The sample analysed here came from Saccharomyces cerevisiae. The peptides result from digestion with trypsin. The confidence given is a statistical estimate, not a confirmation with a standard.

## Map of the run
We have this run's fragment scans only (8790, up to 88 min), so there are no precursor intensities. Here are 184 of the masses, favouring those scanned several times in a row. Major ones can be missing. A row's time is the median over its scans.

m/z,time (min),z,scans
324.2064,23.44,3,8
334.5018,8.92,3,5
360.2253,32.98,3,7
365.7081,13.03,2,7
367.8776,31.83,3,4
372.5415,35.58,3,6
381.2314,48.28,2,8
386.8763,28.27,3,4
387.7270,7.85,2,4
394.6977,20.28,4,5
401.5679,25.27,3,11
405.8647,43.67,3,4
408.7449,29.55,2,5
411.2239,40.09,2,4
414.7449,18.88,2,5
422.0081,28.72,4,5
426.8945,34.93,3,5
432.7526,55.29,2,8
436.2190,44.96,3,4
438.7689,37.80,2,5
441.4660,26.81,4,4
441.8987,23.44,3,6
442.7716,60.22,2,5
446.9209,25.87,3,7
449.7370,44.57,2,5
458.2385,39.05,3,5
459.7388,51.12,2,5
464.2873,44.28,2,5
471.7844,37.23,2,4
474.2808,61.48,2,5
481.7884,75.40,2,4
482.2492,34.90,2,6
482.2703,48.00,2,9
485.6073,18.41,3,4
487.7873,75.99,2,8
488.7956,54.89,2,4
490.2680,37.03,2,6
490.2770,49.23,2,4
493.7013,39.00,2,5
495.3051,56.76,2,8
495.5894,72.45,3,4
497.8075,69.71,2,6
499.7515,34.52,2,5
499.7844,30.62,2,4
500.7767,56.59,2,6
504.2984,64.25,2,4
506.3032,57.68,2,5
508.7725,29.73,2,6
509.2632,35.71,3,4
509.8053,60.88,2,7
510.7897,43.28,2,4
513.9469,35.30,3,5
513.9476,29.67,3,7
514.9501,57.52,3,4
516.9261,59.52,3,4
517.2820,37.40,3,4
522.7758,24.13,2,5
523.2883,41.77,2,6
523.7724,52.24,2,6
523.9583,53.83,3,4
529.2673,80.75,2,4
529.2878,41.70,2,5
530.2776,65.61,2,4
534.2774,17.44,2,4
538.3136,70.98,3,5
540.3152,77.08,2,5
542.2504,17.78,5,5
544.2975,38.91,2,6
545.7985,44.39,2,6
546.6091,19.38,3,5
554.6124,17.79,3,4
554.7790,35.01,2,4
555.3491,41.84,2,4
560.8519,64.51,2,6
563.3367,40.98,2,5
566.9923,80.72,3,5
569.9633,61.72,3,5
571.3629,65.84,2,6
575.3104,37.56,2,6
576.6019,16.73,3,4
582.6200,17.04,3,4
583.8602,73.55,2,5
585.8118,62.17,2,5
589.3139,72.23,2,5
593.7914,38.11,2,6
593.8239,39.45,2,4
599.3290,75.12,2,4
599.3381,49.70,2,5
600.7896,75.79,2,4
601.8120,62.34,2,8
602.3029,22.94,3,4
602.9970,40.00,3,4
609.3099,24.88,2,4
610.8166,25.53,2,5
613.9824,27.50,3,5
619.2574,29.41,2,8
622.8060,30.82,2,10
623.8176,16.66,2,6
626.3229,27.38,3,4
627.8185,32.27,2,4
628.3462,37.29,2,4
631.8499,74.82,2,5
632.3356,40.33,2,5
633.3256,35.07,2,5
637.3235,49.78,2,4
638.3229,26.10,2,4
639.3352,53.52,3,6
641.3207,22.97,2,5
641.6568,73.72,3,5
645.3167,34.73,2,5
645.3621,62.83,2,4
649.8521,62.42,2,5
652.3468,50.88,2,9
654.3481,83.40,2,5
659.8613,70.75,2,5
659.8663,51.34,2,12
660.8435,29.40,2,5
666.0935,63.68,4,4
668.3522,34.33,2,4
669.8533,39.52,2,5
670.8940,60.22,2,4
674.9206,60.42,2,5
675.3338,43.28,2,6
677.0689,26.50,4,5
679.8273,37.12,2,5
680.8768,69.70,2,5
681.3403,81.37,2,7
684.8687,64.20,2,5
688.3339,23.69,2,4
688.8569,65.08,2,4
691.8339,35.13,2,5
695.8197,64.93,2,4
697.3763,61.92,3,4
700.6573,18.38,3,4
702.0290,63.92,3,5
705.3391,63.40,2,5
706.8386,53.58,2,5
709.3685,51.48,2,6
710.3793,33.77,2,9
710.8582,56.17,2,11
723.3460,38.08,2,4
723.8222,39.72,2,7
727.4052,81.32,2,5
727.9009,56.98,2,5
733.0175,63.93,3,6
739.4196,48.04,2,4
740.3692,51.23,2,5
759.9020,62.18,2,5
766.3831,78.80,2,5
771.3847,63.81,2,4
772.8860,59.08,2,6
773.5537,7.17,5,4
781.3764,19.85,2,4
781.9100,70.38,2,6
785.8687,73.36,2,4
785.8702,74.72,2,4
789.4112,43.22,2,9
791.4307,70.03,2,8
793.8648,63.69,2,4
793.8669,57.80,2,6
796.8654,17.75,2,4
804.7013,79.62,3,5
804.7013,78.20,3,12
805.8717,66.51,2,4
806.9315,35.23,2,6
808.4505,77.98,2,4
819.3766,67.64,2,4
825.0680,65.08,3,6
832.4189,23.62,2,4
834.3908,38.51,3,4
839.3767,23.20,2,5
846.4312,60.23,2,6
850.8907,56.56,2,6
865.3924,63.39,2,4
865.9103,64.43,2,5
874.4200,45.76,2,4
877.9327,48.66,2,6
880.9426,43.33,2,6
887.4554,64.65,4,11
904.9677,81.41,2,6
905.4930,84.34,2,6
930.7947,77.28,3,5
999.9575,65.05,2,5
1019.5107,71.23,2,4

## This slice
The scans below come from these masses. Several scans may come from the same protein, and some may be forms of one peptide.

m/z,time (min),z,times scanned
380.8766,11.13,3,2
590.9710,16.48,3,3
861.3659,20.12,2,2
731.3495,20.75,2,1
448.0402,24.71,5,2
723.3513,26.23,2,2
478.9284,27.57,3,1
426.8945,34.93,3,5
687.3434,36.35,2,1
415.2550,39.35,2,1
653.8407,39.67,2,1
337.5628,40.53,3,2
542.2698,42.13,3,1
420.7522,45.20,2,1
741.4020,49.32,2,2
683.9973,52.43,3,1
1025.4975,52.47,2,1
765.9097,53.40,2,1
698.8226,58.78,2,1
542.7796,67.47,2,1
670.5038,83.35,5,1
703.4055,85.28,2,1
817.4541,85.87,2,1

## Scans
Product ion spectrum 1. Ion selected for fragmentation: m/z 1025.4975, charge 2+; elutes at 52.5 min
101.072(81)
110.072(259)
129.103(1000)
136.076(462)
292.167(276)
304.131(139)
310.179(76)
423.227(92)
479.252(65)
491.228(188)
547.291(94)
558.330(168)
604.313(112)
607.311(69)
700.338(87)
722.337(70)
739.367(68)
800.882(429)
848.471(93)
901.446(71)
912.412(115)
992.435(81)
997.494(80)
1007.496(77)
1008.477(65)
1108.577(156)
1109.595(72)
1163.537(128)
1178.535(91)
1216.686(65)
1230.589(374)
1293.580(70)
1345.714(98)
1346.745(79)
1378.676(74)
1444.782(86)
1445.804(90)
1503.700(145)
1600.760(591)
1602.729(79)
Possible peptides: {"GTYKPPIDSVYEFDQYK": "90%"}
What each peak is:
310.179 y2
700.338 y5
992.435 y7
1178.535 y9
1293.580 y10
1503.700 y12
1600.760 y13
800.882 y13^2+
547.291 b5
129.103 y1-H2O
292.167 y2-H2O
304.131 b3-H2O
423.227 int. PPID
101.072 imm(Q)
136.076 imm(Y)

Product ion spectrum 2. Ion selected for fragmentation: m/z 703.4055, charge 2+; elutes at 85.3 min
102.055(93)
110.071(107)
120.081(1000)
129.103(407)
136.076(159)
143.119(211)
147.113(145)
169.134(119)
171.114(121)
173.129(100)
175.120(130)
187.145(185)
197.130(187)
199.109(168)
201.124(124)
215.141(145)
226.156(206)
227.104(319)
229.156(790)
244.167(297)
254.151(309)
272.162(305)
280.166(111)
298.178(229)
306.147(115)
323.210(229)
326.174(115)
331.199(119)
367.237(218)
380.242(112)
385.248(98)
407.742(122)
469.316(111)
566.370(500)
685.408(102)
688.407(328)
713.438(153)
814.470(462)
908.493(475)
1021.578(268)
Possible peptides: {"GITLLGYPLFSPK": "99%"}
What each peak is:
147.113 y1
244.167 y2
331.199 y3
688.407 y6
908.493 y8
1021.578 y9
171.114 b2
272.162 b3
385.248 b4
129.103 y1-H2O
226.156 y2-H2O
254.151 b3-H2O
367.237 b4-H2O
143.119 a2
187.145 int. IT-CO
197.130 int. IT-H2O
215.141 int. IT
120.081 imm(F)
136.076 imm(Y)

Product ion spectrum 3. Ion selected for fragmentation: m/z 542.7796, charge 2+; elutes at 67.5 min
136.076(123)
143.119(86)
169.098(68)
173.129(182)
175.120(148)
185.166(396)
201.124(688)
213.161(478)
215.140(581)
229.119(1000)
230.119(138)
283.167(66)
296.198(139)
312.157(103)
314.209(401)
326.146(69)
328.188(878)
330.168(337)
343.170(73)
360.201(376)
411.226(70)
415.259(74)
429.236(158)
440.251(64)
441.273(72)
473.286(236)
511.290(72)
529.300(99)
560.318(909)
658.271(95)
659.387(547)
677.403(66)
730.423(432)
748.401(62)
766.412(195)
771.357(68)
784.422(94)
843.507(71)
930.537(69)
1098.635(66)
Possible peptides: {"LSLLAYC[Methylthio]QK": "90%"}
What each peak is:
658.271 y5
771.357 y6
201.124 b2
314.209 b3
296.198 b3-H2O
173.129 a2
136.076 imm(Y)

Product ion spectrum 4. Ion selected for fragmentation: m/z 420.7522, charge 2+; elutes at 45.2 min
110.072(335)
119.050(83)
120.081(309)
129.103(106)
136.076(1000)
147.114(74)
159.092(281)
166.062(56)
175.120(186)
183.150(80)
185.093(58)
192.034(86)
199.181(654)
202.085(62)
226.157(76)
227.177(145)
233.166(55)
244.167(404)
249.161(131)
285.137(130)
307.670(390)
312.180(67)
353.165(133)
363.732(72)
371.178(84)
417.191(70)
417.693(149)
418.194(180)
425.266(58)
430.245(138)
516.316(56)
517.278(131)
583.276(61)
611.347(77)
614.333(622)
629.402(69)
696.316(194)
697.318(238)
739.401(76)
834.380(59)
Possible peptides: {"LLPSWPK": "99%"}
What each peak is:
147.114 y1
244.167 y2
430.245 y3
517.278 y4
614.333 y5
307.670 y5^2+
227.177 b2
129.103 y1-H2O
226.157 y2-H2O
199.181 a2
159.092 imm(W)

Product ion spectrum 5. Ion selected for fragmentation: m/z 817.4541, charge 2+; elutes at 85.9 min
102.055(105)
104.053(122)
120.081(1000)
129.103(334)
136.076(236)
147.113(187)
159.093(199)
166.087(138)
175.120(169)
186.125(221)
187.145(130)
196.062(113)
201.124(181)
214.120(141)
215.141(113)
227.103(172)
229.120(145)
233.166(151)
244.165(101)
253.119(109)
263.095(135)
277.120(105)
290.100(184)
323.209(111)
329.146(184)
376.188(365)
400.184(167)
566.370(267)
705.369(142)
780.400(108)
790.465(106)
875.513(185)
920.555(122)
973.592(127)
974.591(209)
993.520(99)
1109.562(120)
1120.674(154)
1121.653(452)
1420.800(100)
Possible peptides: {"NVDAIFVNIFGGIVR": "99%"}
What each peak is:
175.120 y1
875.513 y8
974.591 y9
1121.653 y10
1420.800 y13
214.120 b2
329.146 b3
400.184 b4
186.125 a2
120.081 imm(F)

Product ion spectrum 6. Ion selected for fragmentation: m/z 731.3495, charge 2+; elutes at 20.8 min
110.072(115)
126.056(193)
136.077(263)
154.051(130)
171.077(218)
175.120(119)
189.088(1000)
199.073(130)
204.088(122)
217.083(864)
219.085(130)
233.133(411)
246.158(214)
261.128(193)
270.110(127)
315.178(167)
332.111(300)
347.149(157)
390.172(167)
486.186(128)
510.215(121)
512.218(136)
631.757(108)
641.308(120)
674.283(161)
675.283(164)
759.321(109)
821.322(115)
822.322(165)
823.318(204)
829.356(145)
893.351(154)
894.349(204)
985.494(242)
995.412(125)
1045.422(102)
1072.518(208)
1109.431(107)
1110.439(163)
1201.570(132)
Possible peptides: {"M[Oxidation]IESPQQAEDVAK": "45%"}
What each peak is:
985.494 y9
1072.518 y10
1201.570 y11
261.128 b2
390.172 b3
233.133 a2

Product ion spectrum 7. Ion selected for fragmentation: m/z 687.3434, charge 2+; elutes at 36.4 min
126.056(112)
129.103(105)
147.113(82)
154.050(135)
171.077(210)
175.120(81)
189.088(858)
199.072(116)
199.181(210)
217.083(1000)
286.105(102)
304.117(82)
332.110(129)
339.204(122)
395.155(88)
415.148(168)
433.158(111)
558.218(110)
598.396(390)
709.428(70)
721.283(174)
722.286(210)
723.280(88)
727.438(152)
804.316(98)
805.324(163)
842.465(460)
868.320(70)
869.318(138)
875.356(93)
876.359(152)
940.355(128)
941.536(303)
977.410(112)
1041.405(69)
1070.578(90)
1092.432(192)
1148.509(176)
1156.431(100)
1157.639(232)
Possible peptides: {"SESEVDEPLQLK": "99%"}
What each peak is:
147.113 y1
598.396 y5
727.438 y6
842.465 y7
941.536 y8
1070.578 y9
217.083 b2
304.117 b3
433.158 b4
129.103 y1-H2O
709.428 y6-H2O
199.072 b2-H2O
286.105 b3-H2O
415.148 b4-H2O
189.088 a2
339.204 int. PLQ

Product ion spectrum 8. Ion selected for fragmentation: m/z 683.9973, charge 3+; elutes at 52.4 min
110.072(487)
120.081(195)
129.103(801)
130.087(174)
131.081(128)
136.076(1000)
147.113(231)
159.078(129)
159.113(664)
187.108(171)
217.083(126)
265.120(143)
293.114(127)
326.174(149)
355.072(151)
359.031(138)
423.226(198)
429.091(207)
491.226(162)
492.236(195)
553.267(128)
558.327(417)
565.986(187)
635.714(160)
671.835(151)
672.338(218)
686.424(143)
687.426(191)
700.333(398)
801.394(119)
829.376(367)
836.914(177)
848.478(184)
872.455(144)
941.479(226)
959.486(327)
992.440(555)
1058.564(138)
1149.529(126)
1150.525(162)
Possible peptides: {"GTYKPPIDSVYEFDQYK": "99%"}
What each peak is:
147.113 y1
553.267 y4
700.333 y5
829.376 y6
992.440 y7
159.078 b2
872.455 b8
959.486 b9
1058.564 b10
129.103 y1-H2O
130.087 y1-NH3
941.479 b9-H2O
131.081 a2
159.113 int. SV-CO
187.108 int. SV
265.120 int. TY
293.114 int. YE
326.174 int. PID
423.226 int. PPID
120.081 imm(F)
136.076 imm(Y)

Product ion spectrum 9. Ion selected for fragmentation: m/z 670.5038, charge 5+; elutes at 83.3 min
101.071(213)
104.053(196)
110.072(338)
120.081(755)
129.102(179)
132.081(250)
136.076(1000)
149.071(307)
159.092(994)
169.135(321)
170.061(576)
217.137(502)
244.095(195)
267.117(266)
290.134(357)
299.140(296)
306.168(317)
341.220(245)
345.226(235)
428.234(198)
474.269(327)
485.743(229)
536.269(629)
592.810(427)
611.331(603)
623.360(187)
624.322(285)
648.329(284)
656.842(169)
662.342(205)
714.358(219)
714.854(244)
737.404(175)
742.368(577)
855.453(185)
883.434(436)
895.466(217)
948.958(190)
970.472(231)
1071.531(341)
Possible peptides: {"WMYYELSHYHYNSFDQLTDIMHEIGR": "90%"}
What each peak is:
345.226 y3
474.269 y4
611.331 y5
306.168 y5^2+
742.368 y6
855.453 y7
428.234 y7^2+
970.472 y8
485.743 y8^2+
1071.531 y9
536.269 y9^2+
592.810 y10^2+
656.842 y11^2+
714.358 y12^2+
648.329 y11-NH3^2+
290.134 a2
244.095 int. DQ
101.071 imm(Q)
104.053 imm(M)
110.072 imm(H)
120.081 imm(F)
136.076 imm(Y)
159.092 imm(W)
714.854 y12^2+ isotope

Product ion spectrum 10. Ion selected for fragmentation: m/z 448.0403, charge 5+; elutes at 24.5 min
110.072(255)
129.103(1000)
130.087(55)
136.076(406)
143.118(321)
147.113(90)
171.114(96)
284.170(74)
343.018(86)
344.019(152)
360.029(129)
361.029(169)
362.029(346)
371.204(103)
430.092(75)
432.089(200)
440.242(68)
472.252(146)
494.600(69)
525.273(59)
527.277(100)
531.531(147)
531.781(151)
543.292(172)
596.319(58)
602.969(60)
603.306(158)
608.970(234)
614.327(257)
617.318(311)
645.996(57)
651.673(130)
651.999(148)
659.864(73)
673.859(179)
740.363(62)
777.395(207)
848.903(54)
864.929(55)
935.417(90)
Possible peptides: {"IGLKPNDDDKLHLYAATSHK": "99%"}
What each peak is:
147.113 y1
284.170 y2
371.204 y3
472.252 y4
543.292 y5
614.327 y6
777.395 y7
608.970 y16^3+
171.114 b2
673.859 b12^2+
651.673 b18^3+
129.103 y1-H2O
130.087 y1-NH3
525.273 y5-H2O
596.319 y6-H2O
143.118 a2
110.072 imm(H)
136.076 imm(Y)

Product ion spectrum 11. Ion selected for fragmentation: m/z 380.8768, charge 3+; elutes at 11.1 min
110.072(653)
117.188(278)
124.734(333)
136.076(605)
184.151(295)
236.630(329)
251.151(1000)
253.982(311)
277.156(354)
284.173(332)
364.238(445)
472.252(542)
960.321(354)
Possible peptides: {"LHLYAATSHK": "90%"}
What each peak is:
284.173 y2
472.252 y4
236.630 y4^2+
251.151 b2
364.238 b3
277.156 int. LY
110.072 imm(H)
136.076 imm(Y)

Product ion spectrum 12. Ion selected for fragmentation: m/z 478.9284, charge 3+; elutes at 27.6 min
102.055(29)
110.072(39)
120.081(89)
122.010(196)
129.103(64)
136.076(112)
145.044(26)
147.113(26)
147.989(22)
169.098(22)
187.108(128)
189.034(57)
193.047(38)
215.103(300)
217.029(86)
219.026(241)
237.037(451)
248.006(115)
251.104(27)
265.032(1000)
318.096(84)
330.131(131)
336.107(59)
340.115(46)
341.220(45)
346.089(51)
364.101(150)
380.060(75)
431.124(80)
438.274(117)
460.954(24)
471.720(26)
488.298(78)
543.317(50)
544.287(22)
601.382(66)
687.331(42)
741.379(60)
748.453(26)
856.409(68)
Possible peptides: {"KDSINEFLANKR": "90%"}
What each peak is:
488.298 y4
601.382 y5
748.453 y6
687.331 b6
102.055 imm(E)
120.081 imm(F)

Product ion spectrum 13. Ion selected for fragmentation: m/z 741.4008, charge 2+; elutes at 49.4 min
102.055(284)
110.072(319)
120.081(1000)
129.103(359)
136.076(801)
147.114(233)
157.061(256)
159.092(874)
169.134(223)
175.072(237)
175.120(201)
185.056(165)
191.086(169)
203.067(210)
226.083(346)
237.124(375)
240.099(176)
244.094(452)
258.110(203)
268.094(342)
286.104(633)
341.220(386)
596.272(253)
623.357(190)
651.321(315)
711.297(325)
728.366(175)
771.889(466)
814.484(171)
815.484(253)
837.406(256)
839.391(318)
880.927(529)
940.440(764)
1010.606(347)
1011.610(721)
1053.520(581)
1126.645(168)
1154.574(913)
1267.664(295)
Possible peptides: {"ENLDPVLNNINVK": "90%"}
What each peak is:
147.114 y1
814.484 y7
1010.606 y9
244.094 b2
129.103 y1-H2O
226.083 b2-H2O
102.055 a1

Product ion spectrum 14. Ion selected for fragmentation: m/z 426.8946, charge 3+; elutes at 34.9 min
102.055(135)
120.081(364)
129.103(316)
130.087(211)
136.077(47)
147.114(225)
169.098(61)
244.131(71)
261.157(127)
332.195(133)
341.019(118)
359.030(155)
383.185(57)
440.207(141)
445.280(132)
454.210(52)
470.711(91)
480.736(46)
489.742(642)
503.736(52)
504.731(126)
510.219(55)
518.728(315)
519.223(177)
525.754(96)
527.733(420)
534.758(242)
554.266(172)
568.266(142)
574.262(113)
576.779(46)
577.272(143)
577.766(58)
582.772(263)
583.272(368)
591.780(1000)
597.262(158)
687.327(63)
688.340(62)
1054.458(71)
Possible peptides: {"KDSINEFLANK": "99%"}
What each peak is:
147.114 y1
261.157 y2
332.195 y3
445.280 y4
244.131 b2
129.103 y1-H2O
130.087 y1-NH3
102.055 imm(E)
120.081 imm(F)

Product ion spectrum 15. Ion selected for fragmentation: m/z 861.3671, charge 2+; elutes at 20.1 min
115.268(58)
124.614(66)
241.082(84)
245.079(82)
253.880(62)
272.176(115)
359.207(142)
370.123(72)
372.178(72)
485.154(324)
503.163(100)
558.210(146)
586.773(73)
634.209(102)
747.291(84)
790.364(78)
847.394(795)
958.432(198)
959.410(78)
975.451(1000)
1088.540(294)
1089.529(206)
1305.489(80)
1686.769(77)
Possible peptides: {"EEEDMIQGGSSAESPR": "90%"}
What each peak is:
272.176 y2
359.207 y3
790.364 y8
847.394 y9
975.451 y10
1088.540 y11
503.163 b4
634.209 b5
747.291 b6
958.432 y10-NH3
241.082 b2-H2O
370.123 b3-H2O
485.154 b4-H2O
245.079 int. ED

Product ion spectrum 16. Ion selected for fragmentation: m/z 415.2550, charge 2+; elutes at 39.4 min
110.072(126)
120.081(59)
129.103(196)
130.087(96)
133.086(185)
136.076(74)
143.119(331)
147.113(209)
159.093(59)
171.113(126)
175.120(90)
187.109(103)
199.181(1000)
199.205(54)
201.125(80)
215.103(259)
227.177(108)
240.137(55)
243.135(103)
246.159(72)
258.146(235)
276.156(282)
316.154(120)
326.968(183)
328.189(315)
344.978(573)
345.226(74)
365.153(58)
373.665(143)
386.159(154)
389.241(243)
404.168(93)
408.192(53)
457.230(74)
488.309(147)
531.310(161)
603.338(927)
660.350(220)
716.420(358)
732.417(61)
Possible peptides: {"LIDVLEK": "99%"}
What each peak is:
147.113 y1
276.156 y2
389.241 y3
488.309 y4
603.338 y5
716.420 y6
227.177 b2
129.103 y1-H2O
130.087 y1-NH3
258.146 y2-H2O
199.181 a2
187.109 int. DV-CO
215.103 int. DV
243.135 int. LE
328.189 int. IDV
457.230 int. DVLE

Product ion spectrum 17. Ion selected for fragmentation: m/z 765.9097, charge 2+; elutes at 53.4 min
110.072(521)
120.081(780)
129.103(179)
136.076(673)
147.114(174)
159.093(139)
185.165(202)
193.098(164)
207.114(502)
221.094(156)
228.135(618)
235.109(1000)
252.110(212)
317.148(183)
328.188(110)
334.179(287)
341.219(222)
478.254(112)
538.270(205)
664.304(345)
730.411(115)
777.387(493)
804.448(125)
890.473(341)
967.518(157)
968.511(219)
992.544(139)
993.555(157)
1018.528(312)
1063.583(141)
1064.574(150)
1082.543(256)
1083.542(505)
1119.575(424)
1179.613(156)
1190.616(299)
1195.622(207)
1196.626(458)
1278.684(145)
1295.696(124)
Possible peptides: {"LNLATQILSNSSNR": "90%"}
What each peak is:
664.304 y6
777.387 y7
890.473 y8
1018.528 y9
1119.575 y10
1190.616 y11
228.135 b2
341.219 b3

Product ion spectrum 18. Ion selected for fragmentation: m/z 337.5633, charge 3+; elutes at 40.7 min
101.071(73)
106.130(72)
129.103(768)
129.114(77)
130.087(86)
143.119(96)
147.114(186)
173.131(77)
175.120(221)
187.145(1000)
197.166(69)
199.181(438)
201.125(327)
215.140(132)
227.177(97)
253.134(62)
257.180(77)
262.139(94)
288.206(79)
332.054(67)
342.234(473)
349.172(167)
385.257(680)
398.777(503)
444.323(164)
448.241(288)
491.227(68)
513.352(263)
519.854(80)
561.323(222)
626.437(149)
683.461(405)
Possible peptides: {"TLLGLKPLR": "99%"}
What each peak is:
175.120 y1
288.206 y2
385.257 y3
513.352 y4
257.180 y4^2+
626.437 y5
683.461 y6
342.234 y6^2+
398.777 y7^2+
215.140 b2
187.145 a2
199.181 int. LL-CO
227.177 int. LL
129.114 imm(R)

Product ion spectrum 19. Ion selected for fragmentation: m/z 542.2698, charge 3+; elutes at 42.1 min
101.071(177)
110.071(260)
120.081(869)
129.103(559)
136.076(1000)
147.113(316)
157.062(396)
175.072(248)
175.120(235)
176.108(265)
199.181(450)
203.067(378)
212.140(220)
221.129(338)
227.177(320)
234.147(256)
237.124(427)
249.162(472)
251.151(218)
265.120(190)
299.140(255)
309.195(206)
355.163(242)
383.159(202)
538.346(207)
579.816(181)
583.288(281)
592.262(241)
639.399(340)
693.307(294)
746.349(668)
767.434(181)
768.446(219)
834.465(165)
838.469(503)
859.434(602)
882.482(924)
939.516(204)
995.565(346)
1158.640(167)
Possible peptides: {"SDTYYINETHLLR": "99%"}
What each peak is:
175.120 y1
538.346 y4
639.399 y5
768.446 y6
882.482 y7
995.565 y8
1158.640 y9
579.816 y9^2+
203.067 b2
175.072 a2
110.071 imm(H)
136.076 imm(Y)

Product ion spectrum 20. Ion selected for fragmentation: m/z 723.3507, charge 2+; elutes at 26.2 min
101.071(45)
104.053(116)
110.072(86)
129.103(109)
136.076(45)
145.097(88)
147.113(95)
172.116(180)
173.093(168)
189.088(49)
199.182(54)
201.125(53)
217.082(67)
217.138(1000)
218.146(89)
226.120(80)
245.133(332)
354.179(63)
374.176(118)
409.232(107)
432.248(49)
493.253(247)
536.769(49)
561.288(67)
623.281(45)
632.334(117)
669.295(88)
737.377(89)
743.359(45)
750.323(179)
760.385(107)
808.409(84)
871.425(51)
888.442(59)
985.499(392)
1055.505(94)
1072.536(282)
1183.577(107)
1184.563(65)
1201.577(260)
Possible peptides: {"MIESPQQAEDVAK": "99%"}
What each peak is:
147.113 y1
432.248 y4
561.288 y5
632.334 y6
760.385 y7
888.442 y8
985.499 y9
493.253 y9^2+
1072.536 y10
536.769 y10^2+
1201.577 y11
245.133 b2
374.176 b3
129.103 y1-H2O
201.125 y2-NH3
743.359 y7-NH3
871.425 y8-NH3
1055.505 y10-NH3
1183.577 y11-H2O
1184.563 y11-NH3
669.295 b6-NH3
217.138 a2
189.088 int. ES-CO
217.082 int. ES
226.120 int. PQ
354.179 int. PQQ
101.071 imm(Q)
104.053 imm(M)

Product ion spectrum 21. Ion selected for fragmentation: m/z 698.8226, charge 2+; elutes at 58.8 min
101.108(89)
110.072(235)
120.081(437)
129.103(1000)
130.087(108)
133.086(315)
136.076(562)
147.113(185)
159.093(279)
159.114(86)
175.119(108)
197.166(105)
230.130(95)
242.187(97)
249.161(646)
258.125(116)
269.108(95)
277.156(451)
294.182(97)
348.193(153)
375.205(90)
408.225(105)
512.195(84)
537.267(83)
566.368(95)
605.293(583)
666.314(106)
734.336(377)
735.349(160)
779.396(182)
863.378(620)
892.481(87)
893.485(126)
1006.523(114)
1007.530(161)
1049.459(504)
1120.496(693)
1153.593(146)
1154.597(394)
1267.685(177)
Possible peptides: {"LYAWEEPMMAR": "99%"}
What each peak is:
175.119 y1
605.293 y5
734.336 y6
863.378 y7
1049.459 y8
1120.496 y9
277.156 b2
348.193 b3
249.161 a2
230.130 int. AW-CO
258.125 int. AW
136.076 imm(Y)
159.093 imm(W)
Further peaks fit a co-eluting peptide: KLFNLLEENFK, charge 2, m/z 697.89; its peaks: y1 147.113, b2 242.187, y2 294.182, y3 408.225, y4 537.267, y5 666.314, y6 779.396, y7 892.481, y8 1006.523, y9 1153.593

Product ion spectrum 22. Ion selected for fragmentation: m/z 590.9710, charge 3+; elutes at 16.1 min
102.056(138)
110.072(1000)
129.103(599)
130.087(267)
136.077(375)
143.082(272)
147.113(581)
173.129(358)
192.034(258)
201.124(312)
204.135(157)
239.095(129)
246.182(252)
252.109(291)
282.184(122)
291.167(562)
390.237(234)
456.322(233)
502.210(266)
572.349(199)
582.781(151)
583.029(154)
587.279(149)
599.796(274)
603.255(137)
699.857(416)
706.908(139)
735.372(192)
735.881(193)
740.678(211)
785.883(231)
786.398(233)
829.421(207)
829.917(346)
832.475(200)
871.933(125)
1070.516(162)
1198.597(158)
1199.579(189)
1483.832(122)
Possible peptides: unknown

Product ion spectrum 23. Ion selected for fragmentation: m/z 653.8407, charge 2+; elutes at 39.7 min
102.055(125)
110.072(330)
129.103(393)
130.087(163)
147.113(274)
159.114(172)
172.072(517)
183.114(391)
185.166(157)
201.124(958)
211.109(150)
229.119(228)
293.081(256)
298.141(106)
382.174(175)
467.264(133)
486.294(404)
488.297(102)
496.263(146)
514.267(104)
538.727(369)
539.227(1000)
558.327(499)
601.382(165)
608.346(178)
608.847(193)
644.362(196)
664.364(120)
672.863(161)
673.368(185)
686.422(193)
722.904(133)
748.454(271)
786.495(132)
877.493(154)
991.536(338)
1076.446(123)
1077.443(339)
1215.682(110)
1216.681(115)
Against scan 12, this peptide measures about 128.10 Da lighter. Recurring here: scan 12's y4, y5 and y6.
Possible peptides: {"DSINEFLANKR": "90%"}
What each peak is:
488.297 y4
601.382 y5
748.454 y6
877.493 y7
991.536 y8
298.141 b3-H2O
102.055 imm(E)

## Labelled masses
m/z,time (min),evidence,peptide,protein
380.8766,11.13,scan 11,LHLYAATSHK,FAA1
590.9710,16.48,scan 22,unassigned,-
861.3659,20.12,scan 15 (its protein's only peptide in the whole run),EEEDMIQGGSSAESPR,YPQ2 (rests on one peptide)
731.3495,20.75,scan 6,M[Oxidation]IESPQQAEDVAK (only a guess),"LSC2, if the peptide is right"
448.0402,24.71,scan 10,IGLKPNDDDKLHLYAATSHK,FAA1
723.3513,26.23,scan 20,MIESPQQAEDVAK,LSC2
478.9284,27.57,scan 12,KDSINEFLANKR,AIM41
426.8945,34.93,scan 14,KDSINEFLANK,AIM41
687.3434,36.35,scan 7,SESEVDEPLQLK,BPT1
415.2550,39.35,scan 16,LIDVLEK,MSS116
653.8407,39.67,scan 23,DSINEFLANKR,AIM41
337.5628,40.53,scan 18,TLLGLKPLR,CHO2
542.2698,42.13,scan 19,SDTYYINETHLLR,MSF1
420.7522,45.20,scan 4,LLPSWPK,SYG1
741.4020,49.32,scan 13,ENLDPVLNNINVK,BPT1
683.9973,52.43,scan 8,GTYKPPIDSVYEFDQYK,YIM1
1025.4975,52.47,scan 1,GTYKPPIDSVYEFDQYK,YIM1
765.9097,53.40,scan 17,LNLATQILSNSSNR,ERJ5
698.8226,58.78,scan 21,LYAWEEPMMAR,BPT1
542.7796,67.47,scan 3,LSLLAYC[Methylthio]QK,SYG1
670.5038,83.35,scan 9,WMYYELSHYHYNSFDQLTDIMHEIGR,FAA1
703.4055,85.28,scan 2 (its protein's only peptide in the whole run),GITLLGYPLFSPK,SPO73 (rests on one peptide)
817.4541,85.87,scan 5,NVDAIFVNIFGGIVR,LSC2

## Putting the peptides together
- Scans 3 and 4: 2 peptides of Protein SYG1 (SYG1, P40528). These scans cover residues 196-204 and 211-217 of its 902 residues.
- Scans 5 and 20: 2 peptides of Succinate--CoA ligase [ADP-forming] subunit beta, mitochondrial (LSC2, P53312). These scans cover residues 99-111 and 350-364 of its 427 residues. Scan 6 may belong here too.
- Scans 7, 13 and 21: 3 peptides of Bile pigment transporter 1 (BPT1, P14772). These scans cover residues 487-497, 893-904 and 1313-1325 of its 1559 residues.
- Scans 9, 10 and 11: 3 peptides of Long-chain-fatty-acid--CoA ligase 1 (FAA1, P30624). These scans cover residues 89-114 and 119-138 of its 700 residues.
- Scans 12, 14 and 23: 3 peptides of Altered inheritance of mitochondria protein 41, mitochondrial (AIM41, Q12032). These scans cover residues 87-98 of its 185 residues.